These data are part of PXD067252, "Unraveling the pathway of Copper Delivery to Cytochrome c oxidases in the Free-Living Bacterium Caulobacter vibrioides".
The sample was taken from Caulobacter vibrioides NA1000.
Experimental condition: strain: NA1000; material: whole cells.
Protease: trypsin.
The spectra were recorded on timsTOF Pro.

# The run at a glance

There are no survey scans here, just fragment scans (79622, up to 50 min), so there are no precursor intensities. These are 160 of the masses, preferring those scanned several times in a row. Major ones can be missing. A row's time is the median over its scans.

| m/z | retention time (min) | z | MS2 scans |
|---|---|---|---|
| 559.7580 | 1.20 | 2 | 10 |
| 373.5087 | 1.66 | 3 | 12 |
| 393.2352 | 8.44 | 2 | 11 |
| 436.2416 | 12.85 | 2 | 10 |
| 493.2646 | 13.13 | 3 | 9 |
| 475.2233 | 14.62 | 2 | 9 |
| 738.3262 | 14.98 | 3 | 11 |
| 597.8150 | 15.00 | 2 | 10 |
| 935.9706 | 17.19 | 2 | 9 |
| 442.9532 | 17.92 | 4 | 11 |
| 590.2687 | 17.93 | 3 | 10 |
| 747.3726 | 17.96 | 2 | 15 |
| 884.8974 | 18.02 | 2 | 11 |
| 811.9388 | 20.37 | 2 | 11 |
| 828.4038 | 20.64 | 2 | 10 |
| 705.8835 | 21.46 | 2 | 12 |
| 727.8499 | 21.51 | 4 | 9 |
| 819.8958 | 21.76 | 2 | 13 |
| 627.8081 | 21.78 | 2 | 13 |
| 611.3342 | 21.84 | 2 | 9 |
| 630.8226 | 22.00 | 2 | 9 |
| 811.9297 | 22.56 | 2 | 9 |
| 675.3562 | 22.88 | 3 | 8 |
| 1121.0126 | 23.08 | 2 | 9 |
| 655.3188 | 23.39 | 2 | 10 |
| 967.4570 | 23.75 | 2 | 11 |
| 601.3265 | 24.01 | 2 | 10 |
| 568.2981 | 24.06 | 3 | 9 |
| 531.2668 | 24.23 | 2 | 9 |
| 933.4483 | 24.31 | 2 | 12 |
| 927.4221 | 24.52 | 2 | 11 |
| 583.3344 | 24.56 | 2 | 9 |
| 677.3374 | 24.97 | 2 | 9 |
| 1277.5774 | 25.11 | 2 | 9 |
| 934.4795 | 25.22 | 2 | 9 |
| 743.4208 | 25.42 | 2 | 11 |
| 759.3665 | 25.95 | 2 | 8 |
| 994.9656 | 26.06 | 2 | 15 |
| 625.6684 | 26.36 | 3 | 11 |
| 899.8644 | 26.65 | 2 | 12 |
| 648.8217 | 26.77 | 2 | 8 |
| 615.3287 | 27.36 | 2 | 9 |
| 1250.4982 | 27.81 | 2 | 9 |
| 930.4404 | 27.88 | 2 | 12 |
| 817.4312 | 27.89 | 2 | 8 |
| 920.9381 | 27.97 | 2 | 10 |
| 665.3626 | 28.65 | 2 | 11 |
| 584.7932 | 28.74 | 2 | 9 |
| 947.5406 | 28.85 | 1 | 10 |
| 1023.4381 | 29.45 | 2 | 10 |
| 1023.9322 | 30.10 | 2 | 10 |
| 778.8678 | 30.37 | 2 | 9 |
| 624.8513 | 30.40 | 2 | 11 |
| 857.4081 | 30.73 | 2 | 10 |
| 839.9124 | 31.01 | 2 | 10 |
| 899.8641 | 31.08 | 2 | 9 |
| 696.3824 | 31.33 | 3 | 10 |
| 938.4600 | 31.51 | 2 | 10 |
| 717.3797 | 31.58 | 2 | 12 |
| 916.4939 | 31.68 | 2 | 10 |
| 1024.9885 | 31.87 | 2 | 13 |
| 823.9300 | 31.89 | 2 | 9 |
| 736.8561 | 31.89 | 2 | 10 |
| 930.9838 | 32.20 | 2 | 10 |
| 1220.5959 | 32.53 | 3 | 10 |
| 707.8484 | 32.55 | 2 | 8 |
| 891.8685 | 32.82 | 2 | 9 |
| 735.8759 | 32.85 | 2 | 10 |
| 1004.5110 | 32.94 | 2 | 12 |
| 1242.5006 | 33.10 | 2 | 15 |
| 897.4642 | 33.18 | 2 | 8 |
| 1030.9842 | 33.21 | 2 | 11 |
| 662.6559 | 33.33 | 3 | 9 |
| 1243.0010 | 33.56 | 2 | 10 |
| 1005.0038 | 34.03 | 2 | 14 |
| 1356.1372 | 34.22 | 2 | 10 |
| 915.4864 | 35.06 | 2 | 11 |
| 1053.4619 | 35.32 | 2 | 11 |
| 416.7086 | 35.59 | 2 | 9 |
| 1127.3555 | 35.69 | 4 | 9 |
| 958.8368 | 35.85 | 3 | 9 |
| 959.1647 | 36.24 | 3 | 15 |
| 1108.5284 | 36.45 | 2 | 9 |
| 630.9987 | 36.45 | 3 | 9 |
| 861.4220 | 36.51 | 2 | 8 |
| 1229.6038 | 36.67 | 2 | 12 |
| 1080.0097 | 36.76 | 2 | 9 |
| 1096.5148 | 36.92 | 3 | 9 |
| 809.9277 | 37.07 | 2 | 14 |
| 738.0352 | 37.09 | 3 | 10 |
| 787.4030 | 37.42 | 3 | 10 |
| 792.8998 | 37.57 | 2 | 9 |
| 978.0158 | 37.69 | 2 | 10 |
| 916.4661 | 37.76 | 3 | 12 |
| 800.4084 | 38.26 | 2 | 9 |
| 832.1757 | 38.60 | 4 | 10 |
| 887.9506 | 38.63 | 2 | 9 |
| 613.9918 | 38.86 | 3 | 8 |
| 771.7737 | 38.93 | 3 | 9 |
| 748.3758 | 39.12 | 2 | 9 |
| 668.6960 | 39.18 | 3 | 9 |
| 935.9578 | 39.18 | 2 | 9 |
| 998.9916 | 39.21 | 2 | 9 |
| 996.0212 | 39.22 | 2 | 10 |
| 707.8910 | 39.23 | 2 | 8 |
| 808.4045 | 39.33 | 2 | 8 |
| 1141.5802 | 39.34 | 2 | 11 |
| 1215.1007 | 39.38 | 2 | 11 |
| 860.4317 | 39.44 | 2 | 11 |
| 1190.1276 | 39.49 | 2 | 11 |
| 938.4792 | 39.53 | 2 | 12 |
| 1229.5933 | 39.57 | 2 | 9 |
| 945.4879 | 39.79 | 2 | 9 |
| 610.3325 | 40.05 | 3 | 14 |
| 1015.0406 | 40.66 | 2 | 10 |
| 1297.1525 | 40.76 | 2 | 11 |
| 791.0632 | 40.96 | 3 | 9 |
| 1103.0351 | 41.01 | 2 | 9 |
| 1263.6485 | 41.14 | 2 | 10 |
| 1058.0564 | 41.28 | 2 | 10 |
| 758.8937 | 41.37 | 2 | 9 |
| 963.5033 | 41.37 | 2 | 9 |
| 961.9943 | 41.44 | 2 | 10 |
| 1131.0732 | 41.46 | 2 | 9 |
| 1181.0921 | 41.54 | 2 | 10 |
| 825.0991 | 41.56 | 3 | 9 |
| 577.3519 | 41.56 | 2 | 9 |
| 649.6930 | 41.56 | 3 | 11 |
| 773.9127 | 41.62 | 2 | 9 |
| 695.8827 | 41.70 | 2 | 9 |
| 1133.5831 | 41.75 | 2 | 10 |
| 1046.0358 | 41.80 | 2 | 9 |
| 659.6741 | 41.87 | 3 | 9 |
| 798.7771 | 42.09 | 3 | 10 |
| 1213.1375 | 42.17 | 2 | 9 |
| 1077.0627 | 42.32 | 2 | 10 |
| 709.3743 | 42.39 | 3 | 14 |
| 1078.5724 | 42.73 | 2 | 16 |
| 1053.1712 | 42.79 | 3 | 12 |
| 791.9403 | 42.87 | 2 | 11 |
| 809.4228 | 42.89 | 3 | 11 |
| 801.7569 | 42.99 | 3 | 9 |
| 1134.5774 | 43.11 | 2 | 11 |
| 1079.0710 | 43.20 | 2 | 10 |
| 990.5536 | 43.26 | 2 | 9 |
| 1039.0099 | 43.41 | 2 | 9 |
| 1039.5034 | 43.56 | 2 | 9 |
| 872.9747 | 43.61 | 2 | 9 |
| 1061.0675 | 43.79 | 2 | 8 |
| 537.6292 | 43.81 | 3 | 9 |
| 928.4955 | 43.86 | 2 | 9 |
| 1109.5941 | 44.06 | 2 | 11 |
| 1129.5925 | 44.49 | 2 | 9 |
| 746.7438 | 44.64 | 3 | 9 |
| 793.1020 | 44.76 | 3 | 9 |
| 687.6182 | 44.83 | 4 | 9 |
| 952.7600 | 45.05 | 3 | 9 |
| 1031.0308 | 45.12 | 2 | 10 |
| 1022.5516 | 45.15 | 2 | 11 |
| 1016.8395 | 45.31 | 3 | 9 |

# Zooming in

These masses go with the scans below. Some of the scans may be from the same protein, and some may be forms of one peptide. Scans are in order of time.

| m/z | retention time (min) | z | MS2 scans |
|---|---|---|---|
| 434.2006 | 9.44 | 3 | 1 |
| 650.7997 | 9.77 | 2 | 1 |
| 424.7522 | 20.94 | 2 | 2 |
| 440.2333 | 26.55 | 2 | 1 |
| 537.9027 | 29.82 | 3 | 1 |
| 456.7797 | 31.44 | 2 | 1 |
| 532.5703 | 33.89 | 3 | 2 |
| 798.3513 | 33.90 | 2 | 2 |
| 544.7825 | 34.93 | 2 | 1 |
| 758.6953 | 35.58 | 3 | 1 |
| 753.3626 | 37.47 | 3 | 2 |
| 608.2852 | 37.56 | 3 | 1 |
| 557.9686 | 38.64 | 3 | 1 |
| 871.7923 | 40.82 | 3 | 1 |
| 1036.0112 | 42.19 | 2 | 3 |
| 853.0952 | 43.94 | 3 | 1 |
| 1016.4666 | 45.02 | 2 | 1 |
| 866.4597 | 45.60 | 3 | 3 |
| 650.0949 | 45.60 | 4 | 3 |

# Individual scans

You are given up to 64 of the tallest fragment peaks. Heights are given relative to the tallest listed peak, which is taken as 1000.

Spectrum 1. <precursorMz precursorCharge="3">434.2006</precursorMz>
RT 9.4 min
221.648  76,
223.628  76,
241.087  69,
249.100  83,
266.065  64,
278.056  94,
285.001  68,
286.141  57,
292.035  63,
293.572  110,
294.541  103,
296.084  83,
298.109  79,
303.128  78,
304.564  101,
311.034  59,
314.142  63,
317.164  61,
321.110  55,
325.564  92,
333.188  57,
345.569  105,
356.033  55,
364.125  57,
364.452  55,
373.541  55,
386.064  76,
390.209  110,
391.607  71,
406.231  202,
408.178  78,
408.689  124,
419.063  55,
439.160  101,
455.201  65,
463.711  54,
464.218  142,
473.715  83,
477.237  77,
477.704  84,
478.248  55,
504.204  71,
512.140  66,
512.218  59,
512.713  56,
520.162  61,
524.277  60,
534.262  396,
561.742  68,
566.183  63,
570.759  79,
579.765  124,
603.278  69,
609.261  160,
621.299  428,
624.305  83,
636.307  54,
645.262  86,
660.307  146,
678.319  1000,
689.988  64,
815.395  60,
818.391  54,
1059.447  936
Peak annotations: 333.188 = y3, 390.209 = y4, 477.237 = y5, 534.262 = y6, 621.299 = y7, 678.319 = y8, 1059.447 = y11, 579.765 = y12^2, 603.278 = y7-H2O, 660.307 = y8-H2O, 463.711 = y10-H2O^2, 570.759 = y12-H2O^2, 504.204 = b12-H2O^2, 286.141 = internal AVD, 303.128 = internal SGGT, 439.160 = internal DEHG
Proposed sequence: AAVDEHGSGSGGTR
Estimated confidence: 99%
From: 5-aminolevulinate synthase (CCNA_01417, A0A0H3C6H4)

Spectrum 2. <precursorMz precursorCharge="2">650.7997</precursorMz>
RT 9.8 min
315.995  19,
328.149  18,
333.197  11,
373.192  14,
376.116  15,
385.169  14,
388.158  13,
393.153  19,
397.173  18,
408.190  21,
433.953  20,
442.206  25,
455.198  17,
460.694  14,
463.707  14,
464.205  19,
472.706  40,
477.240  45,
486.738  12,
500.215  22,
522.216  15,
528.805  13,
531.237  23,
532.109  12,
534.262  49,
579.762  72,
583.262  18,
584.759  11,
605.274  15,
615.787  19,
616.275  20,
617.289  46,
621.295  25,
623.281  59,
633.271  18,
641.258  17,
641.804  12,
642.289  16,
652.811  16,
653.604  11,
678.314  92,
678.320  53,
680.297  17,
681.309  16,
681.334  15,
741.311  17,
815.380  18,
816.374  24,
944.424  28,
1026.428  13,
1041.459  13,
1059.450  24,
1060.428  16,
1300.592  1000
Same neutral mass as scan 1, in a different charge state and at about the same time. The peaks in common include scan 1's y5, y6, y7, y8, y11 and y12^2.
Peak annotations: 477.240 = y5, 534.262 = y6, 621.295 = y7, 678.314 = y8, 815.380 = y9, 408.190 = y9^2, 944.424 = y10, 472.706 = y10^2, 1059.450 = y11, 579.762 = y12^2, 623.281 = b6, 680.297 = b7, 463.707 = y10-H2O^2, 464.205 = y10-NH3^2, 605.274 = b6-H2O, 641.804 = prec-H2O^2, 642.289 = prec-NH3^2, 1300.592 = prec
Proposed sequence: AAVDEHGSGSGGTR
Estimated confidence: 99%
From: 5-aminolevulinate synthase (CCNA_01417, A0A0H3C6H4)

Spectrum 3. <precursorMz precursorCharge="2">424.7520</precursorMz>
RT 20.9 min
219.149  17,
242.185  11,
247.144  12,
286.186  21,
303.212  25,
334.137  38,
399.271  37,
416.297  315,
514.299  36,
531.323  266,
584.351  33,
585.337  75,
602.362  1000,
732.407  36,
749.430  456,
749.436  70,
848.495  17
Peak annotations: 303.212 = y2, 416.297 = y3, 531.323 = y4, 602.362 = y5, 749.430 = y6, 247.144 = b2, 286.186 = y2-NH3, 399.271 = y3-NH3, 514.299 = y4-NH3, 584.351 = y5-H2O, 585.337 = y5-NH3, 732.407 = y6-NH3, 219.149 = a2, 848.495 = prec, 242.185 = internal LK, 334.137 = internal FAD
Proposed sequence: VFADLKR
Estimated confidence: 99%
From: 5-aminolevulinate synthase (CCNA_01417, A0A0H3C6H4)

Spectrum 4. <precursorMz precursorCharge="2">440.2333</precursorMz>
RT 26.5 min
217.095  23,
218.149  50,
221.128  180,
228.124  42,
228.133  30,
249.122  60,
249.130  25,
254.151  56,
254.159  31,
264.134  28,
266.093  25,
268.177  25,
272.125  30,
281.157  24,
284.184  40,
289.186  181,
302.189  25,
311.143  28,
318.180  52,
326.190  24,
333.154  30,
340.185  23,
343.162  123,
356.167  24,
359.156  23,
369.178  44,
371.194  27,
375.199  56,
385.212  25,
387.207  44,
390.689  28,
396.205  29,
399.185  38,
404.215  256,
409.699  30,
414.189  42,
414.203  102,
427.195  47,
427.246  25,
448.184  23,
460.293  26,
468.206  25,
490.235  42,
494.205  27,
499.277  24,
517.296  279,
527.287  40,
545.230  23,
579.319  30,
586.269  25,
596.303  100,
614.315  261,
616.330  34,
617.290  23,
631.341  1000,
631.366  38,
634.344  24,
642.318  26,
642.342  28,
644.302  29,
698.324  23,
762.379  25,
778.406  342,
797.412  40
Peak annotations: 218.149 = y2, 289.186 = y3, 404.215 = y4, 517.296 = y5, 631.341 = y6, 778.406 = y7, 249.122 = b2, 614.315 = y6-NH3, 644.302 = b6-H2O, 221.128 = a2, 228.133 = internal NL, 343.162 = internal NLD, 371.194 = internal LDAA, 375.199 = internal FNL
Proposed sequence: TFNLDAAK
Estimated confidence: 99%
From: GDP-perosamine synthase (per, Q9A9H3)

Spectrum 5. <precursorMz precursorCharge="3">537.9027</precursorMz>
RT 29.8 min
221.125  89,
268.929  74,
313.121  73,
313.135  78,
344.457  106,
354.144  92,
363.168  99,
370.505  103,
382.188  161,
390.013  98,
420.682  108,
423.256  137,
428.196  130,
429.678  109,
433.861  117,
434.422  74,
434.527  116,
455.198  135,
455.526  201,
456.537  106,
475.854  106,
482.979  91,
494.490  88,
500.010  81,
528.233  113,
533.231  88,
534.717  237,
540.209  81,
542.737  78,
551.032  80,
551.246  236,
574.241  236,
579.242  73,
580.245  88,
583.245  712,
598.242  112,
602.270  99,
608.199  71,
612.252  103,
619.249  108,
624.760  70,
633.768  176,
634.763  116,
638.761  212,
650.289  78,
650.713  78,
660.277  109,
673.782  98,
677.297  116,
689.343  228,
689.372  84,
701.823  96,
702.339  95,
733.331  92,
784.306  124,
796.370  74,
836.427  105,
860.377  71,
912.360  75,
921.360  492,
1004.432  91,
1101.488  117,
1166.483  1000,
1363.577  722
Peak annotations: 784.306 = y6, 921.360 = y7, 534.717 = y8^2, 583.245 = y9^2, 633.768 = y10^2, 1363.577 = y11, 455.198 = y11^3, 619.249 = y5-CH4SO, 1004.432 = y8-CH4SO, 1101.488 = y9-CH4SO, 551.246 = y9-CH4SO^2, 574.241 = y9-H2O^2, 624.760 = y10-H2O^2, 673.782 = y11-NH3^2, 221.125 = a2, 354.144 = internal HTD, 382.188 = internal PFH
Proposed sequence: FTPTPFHTDDM[+15.9949]MR
Estimated confidence: 60%
Alternatives: FTPTPFHTDDMM[+15.9949]R (confidence 40%)
The site of the modification is ambiguous.
From: 5-aminolevulinate synthase (CCNA_01417, A0A0H3C6H4)

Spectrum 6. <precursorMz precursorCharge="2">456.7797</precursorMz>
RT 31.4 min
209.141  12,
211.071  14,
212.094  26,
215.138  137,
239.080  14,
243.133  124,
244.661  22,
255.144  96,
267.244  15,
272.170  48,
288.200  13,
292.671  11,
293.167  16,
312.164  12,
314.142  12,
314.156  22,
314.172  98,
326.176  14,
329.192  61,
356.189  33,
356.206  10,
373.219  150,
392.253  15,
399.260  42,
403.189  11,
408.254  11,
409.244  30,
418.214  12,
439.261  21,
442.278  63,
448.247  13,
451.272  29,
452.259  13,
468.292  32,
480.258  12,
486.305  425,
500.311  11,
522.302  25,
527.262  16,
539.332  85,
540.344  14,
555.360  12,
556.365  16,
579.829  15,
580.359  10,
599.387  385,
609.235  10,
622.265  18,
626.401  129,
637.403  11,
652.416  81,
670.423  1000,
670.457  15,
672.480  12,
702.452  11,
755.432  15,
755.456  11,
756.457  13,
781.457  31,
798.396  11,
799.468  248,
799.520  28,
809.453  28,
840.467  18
Peak annotations: 272.170 = y2, 373.219 = y3, 486.305 = y4, 599.387 = y5, 670.423 = y6, 799.468 = y7, 243.133 = b2, 314.172 = b3, 540.344 = b5, 255.144 = y2-NH3, 356.189 = y3-NH3, 468.292 = y4-H2O, 652.416 = y6-H2O, 781.457 = y7-H2O, 409.244 = b4-H2O, 215.138 = a2, 399.260 = internal ALIT
Proposed sequence: LEALITPR
Estimated confidence: 99%
From: GDP-perosamine synthase (per, Q9A9H3)

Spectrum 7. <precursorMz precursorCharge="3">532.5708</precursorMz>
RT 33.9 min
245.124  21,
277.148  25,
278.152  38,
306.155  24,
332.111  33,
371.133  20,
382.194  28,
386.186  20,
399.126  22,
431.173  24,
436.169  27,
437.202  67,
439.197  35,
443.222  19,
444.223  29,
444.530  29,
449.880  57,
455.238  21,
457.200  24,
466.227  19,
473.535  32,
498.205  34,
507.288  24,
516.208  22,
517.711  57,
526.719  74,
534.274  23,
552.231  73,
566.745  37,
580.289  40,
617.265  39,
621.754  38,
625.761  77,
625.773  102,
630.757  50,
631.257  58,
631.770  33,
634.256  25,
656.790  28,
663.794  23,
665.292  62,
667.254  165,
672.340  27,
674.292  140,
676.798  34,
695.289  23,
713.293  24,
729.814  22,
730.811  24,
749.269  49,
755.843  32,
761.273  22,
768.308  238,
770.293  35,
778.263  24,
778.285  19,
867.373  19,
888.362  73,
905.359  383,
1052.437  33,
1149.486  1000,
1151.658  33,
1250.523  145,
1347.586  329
Peak annotations: 306.155 = y2, 437.202 = y3, 552.231 = y4, 667.254 = y5, 768.308 = y6, 905.359 = y7, 1052.437 = y8, 526.719 = y8^2, 1149.486 = y9, 1250.523 = y10, 625.773 = y10^2, 1347.586 = y11, 674.292 = y11^2, 517.711 = y8-H2O^2, 617.265 = y10-NH3^2, 665.292 = y11-H2O^2, 332.111 = internal TDD, 386.186 = internal FHT, 580.289 = internal PTPFH, 713.293 = internal PFHTDD
Proposed sequence: FTPTPFHTDDMMR
Estimated confidence: 99%
From: 5-aminolevulinate synthase (CCNA_01417, A0A0H3C6H4)

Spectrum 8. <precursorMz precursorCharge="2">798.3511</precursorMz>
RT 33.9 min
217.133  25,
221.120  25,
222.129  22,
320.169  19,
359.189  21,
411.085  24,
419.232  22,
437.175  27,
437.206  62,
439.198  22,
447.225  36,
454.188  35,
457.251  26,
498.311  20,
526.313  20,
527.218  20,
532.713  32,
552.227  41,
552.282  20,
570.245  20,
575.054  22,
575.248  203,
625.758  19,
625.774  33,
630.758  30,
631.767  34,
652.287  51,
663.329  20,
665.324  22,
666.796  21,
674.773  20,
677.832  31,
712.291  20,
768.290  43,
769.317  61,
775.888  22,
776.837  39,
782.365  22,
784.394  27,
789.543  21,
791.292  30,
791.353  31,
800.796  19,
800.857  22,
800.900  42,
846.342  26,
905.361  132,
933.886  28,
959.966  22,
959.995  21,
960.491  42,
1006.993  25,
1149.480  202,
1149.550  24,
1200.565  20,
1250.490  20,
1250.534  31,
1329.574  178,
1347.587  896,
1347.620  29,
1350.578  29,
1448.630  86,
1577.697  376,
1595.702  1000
The same neutral mass as scan 7, at another charge and at about the same time. Shared peaks include scan 7's y3, y4, y6, y7, y9, y10, y10^2 and y11.
Peak annotations: 437.206 = y3, 552.227 = y4, 768.290 = y6, 905.361 = y7, 1149.480 = y9, 575.248 = y9^2, 1250.534 = y10, 625.774 = y10^2, 1347.587 = y11, 1448.630 = y12, 447.225 = b4, 1329.574 = y11-H2O, 419.232 = a4, 1595.702 = prec
Proposed sequence: FTPTPFHTDDMMR
Estimated confidence: 99%
From: 5-aminolevulinate synthase (CCNA_01417, A0A0H3C6H4)

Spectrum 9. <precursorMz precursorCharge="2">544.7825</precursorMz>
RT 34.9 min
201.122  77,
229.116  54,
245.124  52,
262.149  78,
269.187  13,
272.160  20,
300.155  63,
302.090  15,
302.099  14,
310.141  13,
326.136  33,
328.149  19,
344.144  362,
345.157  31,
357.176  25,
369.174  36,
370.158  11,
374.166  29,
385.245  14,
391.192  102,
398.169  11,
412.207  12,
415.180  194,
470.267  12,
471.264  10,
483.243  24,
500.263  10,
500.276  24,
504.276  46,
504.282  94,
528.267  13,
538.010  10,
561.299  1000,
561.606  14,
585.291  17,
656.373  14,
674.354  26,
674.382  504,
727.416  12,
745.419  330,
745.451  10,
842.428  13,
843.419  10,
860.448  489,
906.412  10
Peak annotations: 262.149 = y2, 391.192 = y3, 504.276 = y4, 561.299 = y5, 674.382 = y6, 745.419 = y7, 860.448 = y8, 229.116 = b2, 344.144 = b3, 415.180 = b4, 528.267 = b5, 585.291 = b6, 245.124 = y2-NH3, 374.166 = y3-NH3, 656.373 = y6-H2O, 727.416 = y7-H2O, 842.428 = y8-H2O, 843.419 = y8-NH3, 326.136 = b3-H2O, 201.122 = a2, 300.155 = internal LDA, 357.176 = internal DALG
Proposed sequence: DLDALGIESR
Estimated confidence: 99%
From: GDP-perosamine synthase (per, Q9A9H3)

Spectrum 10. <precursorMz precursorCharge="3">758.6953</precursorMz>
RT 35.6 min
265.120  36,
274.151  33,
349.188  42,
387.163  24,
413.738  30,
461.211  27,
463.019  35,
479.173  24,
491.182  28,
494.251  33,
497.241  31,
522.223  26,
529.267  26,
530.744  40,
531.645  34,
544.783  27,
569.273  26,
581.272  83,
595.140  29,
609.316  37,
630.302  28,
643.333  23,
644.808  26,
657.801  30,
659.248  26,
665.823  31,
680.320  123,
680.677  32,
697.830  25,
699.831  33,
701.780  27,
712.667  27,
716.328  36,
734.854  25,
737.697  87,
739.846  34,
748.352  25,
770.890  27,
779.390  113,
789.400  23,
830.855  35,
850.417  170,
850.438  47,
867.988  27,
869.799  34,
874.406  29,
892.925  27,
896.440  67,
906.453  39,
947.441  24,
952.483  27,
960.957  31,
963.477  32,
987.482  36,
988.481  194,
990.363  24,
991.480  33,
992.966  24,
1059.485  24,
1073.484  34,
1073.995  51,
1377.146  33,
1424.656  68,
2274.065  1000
Peak annotations: 680.320 = y6, 779.390 = y7, 850.417 = y8, 987.482 = y9, 494.251 = y9^2, 665.823 = y12^2, 1073.484 = y19^2, 349.188 = b3, 1059.485 = b9, 1424.656 = b12, 748.352 = b13^2, 274.151 = b2-H2O, 739.846 = b13-NH3^2, 992.966 = b18-H2O^2, 2274.065 = prec, 1073.995 = y19^2 M+1
Proposed sequence: KYGAM[+15.9949]TYLDEVHAVGMYGPR
Estimated confidence: 90%
From: 5-aminolevulinate synthase (CCNA_01417, A0A0H3C6H4)

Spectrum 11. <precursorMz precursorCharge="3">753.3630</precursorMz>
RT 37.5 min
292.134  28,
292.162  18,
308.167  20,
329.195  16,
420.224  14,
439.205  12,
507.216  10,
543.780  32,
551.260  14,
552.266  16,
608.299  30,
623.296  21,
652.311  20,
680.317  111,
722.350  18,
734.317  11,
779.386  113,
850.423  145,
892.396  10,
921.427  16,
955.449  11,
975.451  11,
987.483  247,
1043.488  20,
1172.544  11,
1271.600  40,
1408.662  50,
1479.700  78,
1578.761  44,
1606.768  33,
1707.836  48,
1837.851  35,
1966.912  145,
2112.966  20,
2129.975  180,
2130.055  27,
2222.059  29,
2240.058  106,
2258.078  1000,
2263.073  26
Relative to scan 10, the neutral mass is about 16.00 Da lighter. Recurring here: scan 10's y6, y7, y8 and y9. Moved by the same mass: that scan's b9 to 1043.488, b12 to 1408.662.
Peak annotations: 329.195 = y3, 623.296 = y5, 680.317 = y6, 779.386 = y7, 850.423 = y8, 987.483 = y9, 543.780 = y10^2, 608.299 = y11^2, 722.350 = y13^2, 1606.768 = y14, 955.449 = y17^2, 1966.912 = y18, 2129.975 = y19, 292.162 = b2, 420.224 = b4, 551.260 = b5, 652.311 = b6, 1043.488 = b9, 1271.600 = b11, 1408.662 = b12, 1479.700 = b13, 1578.761 = b14, 975.451 = y18-NH3^2, 2112.966 = y19-NH3, 2258.078 = prec
Proposed sequence: KYGAMTYLDEVHAVGMYGPR
Estimated confidence: 99%
From: 5-aminolevulinate synthase (CCNA_01417, A0A0H3C6H4)

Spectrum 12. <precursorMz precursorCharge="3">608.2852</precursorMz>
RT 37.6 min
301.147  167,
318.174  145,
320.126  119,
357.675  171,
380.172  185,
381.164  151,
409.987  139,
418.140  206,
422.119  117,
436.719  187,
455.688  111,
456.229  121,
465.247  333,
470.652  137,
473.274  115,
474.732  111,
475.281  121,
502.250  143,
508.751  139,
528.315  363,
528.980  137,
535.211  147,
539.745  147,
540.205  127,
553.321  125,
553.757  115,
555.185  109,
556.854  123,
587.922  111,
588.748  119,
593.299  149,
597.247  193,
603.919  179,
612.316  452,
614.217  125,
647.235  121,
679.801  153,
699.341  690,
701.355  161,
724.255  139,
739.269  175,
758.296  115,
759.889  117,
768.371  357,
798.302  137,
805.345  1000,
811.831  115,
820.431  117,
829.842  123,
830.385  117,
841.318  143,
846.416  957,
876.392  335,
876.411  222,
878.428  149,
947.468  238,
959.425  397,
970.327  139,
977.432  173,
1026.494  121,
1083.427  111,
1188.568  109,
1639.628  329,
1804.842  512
Peak annotations: 318.174 = y3, 465.247 = y4, 612.316 = y5, 699.341 = y6, 846.416 = y7, 947.468 = y8, 473.274 = b5, 805.345 = b8, 876.392 = b9, 977.432 = b10, 679.801 = b13^2, 301.147 = y3-NH3, 959.425 = b10-H2O, 553.757 = b11-H2O^2
Proposed sequence: KSGSLGDC[+57.0215]ATFSFFGNK
Estimated confidence: 99%
From: GDP-perosamine synthase (per, Q9A9H3)

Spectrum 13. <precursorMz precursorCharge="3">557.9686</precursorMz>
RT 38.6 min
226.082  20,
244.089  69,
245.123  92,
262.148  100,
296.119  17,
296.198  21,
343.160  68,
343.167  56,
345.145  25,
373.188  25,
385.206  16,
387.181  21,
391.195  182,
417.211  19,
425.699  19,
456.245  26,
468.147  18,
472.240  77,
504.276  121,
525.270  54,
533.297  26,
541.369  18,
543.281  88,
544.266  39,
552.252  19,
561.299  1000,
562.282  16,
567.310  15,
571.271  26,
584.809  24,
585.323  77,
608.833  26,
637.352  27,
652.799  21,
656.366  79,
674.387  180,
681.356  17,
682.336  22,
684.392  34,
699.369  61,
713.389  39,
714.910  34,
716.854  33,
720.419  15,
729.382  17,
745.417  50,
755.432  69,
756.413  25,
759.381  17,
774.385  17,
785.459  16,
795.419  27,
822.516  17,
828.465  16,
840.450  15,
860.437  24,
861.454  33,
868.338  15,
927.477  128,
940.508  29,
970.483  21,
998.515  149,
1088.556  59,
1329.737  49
Against scan 9, the neutral mass is about 583.33 Da heavier. Recurring here: scan 9's y2, y3, y4, y5, y6, y7 and y8. Shifted by that mass: that scan's b3 to 927.477 (b8 here), b4 to 998.515 (b9 here).
Peak annotations: 262.148 = y2, 391.195 = y3, 504.276 = y4, 561.299 = y5, 674.387 = y6, 745.417 = y7, 860.437 = y8, 1088.556 = y10, 608.833 = y11^2, 1329.737 = y12, 714.910 = y13^2, 244.089 = b2, 343.160 = b3, 456.245 = b4, 699.369 = b6, 927.477 = b8, 998.515 = b9, 584.809 = b11^2, 245.123 = y2-NH3, 373.188 = y3-H2O, 543.281 = y5-H2O, 544.266 = y5-NH3, 656.366 = y6-H2O, 226.082 = b2-H2O, 567.310 = b5-NH3, 681.356 = b6-H2O, 682.336 = b6-NH3, 795.419 = b7-NH3, 472.240 = internal KDLD
Proposed sequence: DQVIKDLDALGIESR
Estimated confidence: 99%
From: GDP-perosamine synthase (per, Q9A9H3)

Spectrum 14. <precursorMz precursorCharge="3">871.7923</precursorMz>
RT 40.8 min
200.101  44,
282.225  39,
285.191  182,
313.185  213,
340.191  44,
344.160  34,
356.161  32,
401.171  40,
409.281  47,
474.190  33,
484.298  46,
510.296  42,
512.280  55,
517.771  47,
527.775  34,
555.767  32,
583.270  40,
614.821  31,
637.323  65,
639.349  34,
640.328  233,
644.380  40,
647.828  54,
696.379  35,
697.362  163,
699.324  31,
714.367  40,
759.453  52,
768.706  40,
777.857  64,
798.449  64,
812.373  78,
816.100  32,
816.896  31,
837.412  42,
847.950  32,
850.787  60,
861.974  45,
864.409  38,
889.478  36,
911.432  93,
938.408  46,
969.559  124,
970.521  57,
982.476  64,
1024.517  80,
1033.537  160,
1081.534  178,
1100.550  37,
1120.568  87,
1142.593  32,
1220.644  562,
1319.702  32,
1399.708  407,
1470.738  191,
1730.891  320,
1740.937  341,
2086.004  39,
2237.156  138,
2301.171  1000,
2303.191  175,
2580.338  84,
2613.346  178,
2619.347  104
Peak annotations: 640.328 = y5, 812.373 = y7, 911.432 = y8, 1024.517 = y9, 1220.644 = y11, 1319.702 = y12, 2301.171 = y21, 200.101 = b3, 313.185 = b4, 647.828 = b13^2, 697.362 = b14^2, 970.521 = y18-H2O^2, 1142.593 = y21-NH3^2, 285.191 = a4, 2613.346 = prec, 344.160 = internal PVM[+15.9949], 409.281 = internal IVPV
Proposed sequence: AAGLPVM[+15.9949]DSVSHIVPVLVGDPVHC[+57.0215]K
Estimated confidence: 90%
From: 5-aminolevulinate synthase (CCNA_01417, A0A0H3C6H4)

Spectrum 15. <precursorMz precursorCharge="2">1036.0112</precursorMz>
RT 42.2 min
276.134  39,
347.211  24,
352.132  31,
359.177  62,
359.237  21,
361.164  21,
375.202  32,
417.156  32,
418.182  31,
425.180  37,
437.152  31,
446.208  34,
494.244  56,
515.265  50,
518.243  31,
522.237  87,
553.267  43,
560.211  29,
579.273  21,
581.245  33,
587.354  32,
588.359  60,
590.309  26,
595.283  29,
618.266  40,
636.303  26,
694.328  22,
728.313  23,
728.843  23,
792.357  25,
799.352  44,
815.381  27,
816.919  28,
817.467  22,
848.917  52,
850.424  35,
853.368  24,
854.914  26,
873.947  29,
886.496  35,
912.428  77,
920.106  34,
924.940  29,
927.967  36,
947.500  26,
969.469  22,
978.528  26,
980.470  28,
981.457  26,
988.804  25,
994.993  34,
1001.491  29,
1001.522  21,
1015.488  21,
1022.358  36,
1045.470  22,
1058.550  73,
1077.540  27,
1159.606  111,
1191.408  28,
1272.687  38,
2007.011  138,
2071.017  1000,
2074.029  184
Peak annotations: 359.237 = y3, 587.354 = y5, 886.496 = y8, 1001.522 = y9, 1058.550 = y10, 1159.606 = y11, 1272.687 = y12, 848.917 = y16^2, 276.134 = b3, 375.202 = b4, 522.237 = b5, 799.352 = b8, 912.428 = b9, 816.919 = y16-CH4SO^2, 515.265 = b6-CH4SO, 618.266 = b7-H2O, 494.244 = a5, 2071.017 = prec
Proposed sequence: AFGVM[+15.9949]GGYITGDAEVIDAIR
Estimated confidence: 99%
From: 5-aminolevulinate synthase (CCNA_01417, A0A0H3C6H4)

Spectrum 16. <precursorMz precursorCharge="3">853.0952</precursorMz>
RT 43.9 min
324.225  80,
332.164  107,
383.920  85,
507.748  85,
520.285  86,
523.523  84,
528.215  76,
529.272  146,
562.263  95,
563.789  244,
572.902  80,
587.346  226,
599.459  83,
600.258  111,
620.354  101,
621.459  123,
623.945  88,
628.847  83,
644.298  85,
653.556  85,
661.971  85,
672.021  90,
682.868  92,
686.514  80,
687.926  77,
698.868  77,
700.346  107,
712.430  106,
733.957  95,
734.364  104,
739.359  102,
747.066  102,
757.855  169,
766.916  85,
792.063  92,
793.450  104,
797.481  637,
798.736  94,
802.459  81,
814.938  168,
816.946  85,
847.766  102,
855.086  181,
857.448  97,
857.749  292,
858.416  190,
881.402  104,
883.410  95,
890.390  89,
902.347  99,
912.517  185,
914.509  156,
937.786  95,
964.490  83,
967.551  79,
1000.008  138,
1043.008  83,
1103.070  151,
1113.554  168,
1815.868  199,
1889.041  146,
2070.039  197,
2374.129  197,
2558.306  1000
Peak annotations: 587.346 = y5, 797.481 = y7, 912.517 = y8, 1113.554 = y19^2, 332.164 = b3, 563.789 = b10^2, 700.346 = b12^2, 757.855 = b13^2, 324.225 = internal PIL
Proposed sequence: AIM[+15.9949]PVHLYGQIC[+57.0215]DMDPILEVAR
Estimated confidence: 90%
From: GDP-perosamine synthase (per, Q9A9H3)

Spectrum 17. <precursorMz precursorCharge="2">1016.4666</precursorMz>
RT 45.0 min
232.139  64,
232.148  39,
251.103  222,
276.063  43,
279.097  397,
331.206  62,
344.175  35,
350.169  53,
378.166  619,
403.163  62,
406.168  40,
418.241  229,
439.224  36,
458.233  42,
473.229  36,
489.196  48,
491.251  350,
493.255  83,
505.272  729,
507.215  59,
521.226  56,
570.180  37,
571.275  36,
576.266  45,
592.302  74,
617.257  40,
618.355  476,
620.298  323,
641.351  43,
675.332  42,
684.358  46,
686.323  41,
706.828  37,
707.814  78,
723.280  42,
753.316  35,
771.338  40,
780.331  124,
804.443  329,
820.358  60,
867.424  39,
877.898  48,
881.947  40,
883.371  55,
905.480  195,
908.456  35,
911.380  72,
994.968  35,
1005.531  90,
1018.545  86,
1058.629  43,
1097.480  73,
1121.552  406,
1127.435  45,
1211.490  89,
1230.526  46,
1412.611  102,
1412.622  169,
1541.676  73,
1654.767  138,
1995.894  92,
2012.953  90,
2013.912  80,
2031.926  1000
Peak annotations: 232.139 = y2, 331.206 = y3, 418.241 = y4, 505.272 = y5, 618.355 = y6, 804.443 = y7, 905.480 = y8, 1121.552 = y10, 1412.622 = y12, 706.828 = y12^2, 1541.676 = y13, 771.338 = y13^2, 1654.767 = y14, 279.097 = b2, 378.166 = b3, 491.251 = b4, 620.298 = b5, 780.331 = b6, 911.380 = b7, 1127.435 = b9, 251.103 = a2, 350.169 = a3, 883.371 = a7, 2031.926 = prec, 403.163 = internal LEC[+57.0215]
Proposed sequence: DYVLEC[+57.0215]MDTTWISSVGR
Estimated confidence: 99%
From: GDP-perosamine synthase (per, Q9A9H3)

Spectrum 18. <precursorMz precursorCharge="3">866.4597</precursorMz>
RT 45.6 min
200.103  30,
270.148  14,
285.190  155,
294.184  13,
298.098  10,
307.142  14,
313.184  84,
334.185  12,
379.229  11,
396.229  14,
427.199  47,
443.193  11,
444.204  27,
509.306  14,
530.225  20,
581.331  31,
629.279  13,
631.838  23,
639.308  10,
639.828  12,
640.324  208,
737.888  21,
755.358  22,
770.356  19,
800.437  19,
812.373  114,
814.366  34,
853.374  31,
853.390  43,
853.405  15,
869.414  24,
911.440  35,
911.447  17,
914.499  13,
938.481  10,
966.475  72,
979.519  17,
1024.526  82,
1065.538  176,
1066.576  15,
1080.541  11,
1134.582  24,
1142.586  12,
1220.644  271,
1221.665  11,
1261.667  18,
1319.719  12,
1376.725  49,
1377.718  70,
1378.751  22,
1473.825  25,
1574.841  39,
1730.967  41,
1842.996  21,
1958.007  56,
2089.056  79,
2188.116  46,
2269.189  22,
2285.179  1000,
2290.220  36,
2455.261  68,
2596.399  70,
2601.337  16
Compared with scan 14, this peptide measures about 16.00 Da lighter. The peaks in common include that scan's b3, b4, y5, y7, y8, y9, y11 and y12. Moved by the same mass, divided by the ion's charge: scan 14's b13^2 to 639.828, y21 to 2285.179.
Peak annotations: 307.142 = y2, 444.204 = y3, 640.324 = y5, 755.358 = y6, 812.373 = y7, 911.440 = y8, 1024.526 = y9, 1220.644 = y11, 1319.719 = y12, 2089.056 = y19, 2188.116 = y20, 2285.179 = y21, 2455.261 = y23, 200.103 = b3, 313.184 = b4, 509.306 = b6, 639.828 = b13^2, 1377.718 = b14, 737.888 = b15^2, 1842.996 = b19, 1958.007 = b20, 979.519 = b20^2, 1134.582 = y21-NH3^2, 285.190 = a4, 298.098 = internal HC[+57.0215], 334.185 = internal PVH, 443.193 = internal PVMD, 530.225 = internal PVMDS, 581.331 = internal PVLVGD
Proposed sequence: AAGLPVMDSVSHIVPVLVGDPVHC[+57.0215]K
Estimated confidence: 99%
From: 5-aminolevulinate synthase (CCNA_01417, A0A0H3C6H4)

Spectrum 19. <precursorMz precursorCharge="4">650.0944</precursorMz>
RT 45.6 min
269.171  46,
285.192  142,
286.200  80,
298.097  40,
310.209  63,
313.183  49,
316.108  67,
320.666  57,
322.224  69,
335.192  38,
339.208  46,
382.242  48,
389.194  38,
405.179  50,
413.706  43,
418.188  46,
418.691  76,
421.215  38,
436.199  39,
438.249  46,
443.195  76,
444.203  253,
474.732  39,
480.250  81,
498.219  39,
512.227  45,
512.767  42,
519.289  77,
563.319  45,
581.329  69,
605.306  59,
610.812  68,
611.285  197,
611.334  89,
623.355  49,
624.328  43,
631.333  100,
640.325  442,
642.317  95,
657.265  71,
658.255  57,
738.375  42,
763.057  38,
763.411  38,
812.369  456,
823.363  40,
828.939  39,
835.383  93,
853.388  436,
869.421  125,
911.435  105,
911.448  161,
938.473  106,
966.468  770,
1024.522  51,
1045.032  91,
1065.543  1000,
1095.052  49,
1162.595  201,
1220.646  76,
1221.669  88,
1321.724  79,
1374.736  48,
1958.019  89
Same neutral mass as scan 18, in a different charge state and at about the same time. Recurring here: that scan's b4, b20, y3, y5, y7, y8, y9 and y11.
Peak annotations: 444.203 = y3, 640.325 = y5, 320.666 = y5^2, 812.369 = y7, 911.435 = y8, 1024.522 = y9, 512.767 = y9^2, 1220.646 = y11, 828.939 = y15^2, 1045.032 = y19^2, 313.183 = b4, 1958.019 = b20, 285.192 = a4, 310.209 = internal LPV, 443.195 = internal PVMD, 581.329 = internal PVLVGD
Proposed sequence: AAGLPVMDSVSHIVPVLVGDPVHC[+57.0215]K
Estimated confidence: 90%
From: 5-aminolevulinate synthase (CCNA_01417, A0A0H3C6H4)

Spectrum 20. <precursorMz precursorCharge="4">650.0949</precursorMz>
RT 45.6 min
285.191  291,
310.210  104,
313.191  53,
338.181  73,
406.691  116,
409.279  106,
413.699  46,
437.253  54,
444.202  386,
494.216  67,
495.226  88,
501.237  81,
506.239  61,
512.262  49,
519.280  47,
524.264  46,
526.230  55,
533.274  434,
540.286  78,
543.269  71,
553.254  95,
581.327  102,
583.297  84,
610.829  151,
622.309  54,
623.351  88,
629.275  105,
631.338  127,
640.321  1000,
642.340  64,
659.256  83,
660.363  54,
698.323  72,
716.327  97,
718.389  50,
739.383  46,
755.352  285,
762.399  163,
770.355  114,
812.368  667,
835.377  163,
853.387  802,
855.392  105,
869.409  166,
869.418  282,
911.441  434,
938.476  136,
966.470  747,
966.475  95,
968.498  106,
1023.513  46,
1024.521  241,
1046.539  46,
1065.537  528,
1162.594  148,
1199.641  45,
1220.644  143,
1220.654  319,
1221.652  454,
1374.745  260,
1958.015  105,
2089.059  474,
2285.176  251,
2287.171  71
Same precursor as scan 19 and at about the same time. The peaks in common include that scan's b4, b20, y3, y5, y7, y8, y9 and y11.
Peak annotations: 444.202 = y3, 543.269 = y4, 640.321 = y5, 755.352 = y6, 812.368 = y7, 406.691 = y7^2, 911.441 = y8, 1024.521 = y9, 1220.644 = y11, 610.829 = y11^2, 660.363 = y12^2, 2089.059 = y19, 2285.176 = y21, 762.399 = y21^3, 1199.641 = y22^2, 313.191 = b4, 583.297 = b12^2, 1958.015 = b20, 285.191 = a4, 338.181 = internal SHI, 409.279 = internal IVPV, 437.253 = internal VSHI, 494.216 = internal PVHC[+57.0215], 581.327 = internal PVLVGD
Proposed sequence: AAGLPVMDSVSHIVPVLVGDPVHC[+57.0215]K
Estimated confidence: 99%
From: 5-aminolevulinate synthase (CCNA_01417, A0A0H3C6H4)

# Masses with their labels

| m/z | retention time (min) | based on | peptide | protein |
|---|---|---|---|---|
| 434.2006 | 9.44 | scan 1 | AAVDEHGSGSGGTR | 5-aminolevulinate synthase (A0A0H3C6H4) |
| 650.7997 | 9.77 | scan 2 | AAVDEHGSGSGGTR | 5-aminolevulinate synthase (A0A0H3C6H4) |
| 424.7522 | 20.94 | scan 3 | VFADLKR | 5-aminolevulinate synthase (A0A0H3C6H4) |
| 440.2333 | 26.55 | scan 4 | TFNLDAAK | per |
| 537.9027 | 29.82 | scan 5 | FTPTPFHTDDM[+15.9949]MR (site uncertain) | 5-aminolevulinate synthase (A0A0H3C6H4) |
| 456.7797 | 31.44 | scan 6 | LEALITPR | per |
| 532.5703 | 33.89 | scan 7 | FTPTPFHTDDMMR | 5-aminolevulinate synthase (A0A0H3C6H4) |
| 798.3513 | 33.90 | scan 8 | FTPTPFHTDDMMR | 5-aminolevulinate synthase (A0A0H3C6H4) |
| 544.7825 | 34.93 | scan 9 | DLDALGIESR | per |
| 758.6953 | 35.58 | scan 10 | KYGAM[+15.9949]TYLDEVHAVGMYGPR | 5-aminolevulinate synthase (A0A0H3C6H4) |
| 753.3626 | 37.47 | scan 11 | KYGAMTYLDEVHAVGMYGPR | 5-aminolevulinate synthase (A0A0H3C6H4) |
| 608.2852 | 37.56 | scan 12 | KSGSLGDC[+57.0215]ATFSFFGNK | per |
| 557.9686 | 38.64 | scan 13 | DQVIKDLDALGIESR | per |
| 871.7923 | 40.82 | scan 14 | AAGLPVM[+15.9949]DSVSHIVPVLVGDPVHC[+57.0215]K | 5-aminolevulinate synthase (A0A0H3C6H4) |
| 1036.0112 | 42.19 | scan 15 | AFGVM[+15.9949]GGYITGDAEVIDAIR | 5-aminolevulinate synthase (A0A0H3C6H4) |
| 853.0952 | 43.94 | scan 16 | AIM[+15.9949]PVHLYGQIC[+57.0215]DMDPILEVAR | per |
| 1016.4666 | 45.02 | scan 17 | DYVLEC[+57.0215]MDTTWISSVGR | per |
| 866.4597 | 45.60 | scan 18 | AAGLPVMDSVSHIVPVLVGDPVHC[+57.0215]K | 5-aminolevulinate synthase (A0A0H3C6H4) |
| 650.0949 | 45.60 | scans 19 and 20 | AAGLPVMDSVSHIVPVLVGDPVHC[+57.0215]K | 5-aminolevulinate synthase (A0A0H3C6H4) |

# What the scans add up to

- Scans 1, 2, 3, 5, 7, 8, 10, 11, 14, 15, 18, 19 and 20: 6 peptides of 5-aminolevulinate synthase (CCNA_01417, A0A0H3C6H4). These scans cover residues 22-28, 71-84, 206-225, 249-268, 318-342 and 373-385 of its 408 residues.
- Scans 4, 6, 9, 12, 13, 16 and 17: 7 peptides of GDP-perosamine synthase (per, Q9A9H3). These scans cover residues 20-36, 109-124, 127-148, 170-186 and 301-315 of its 371 residues.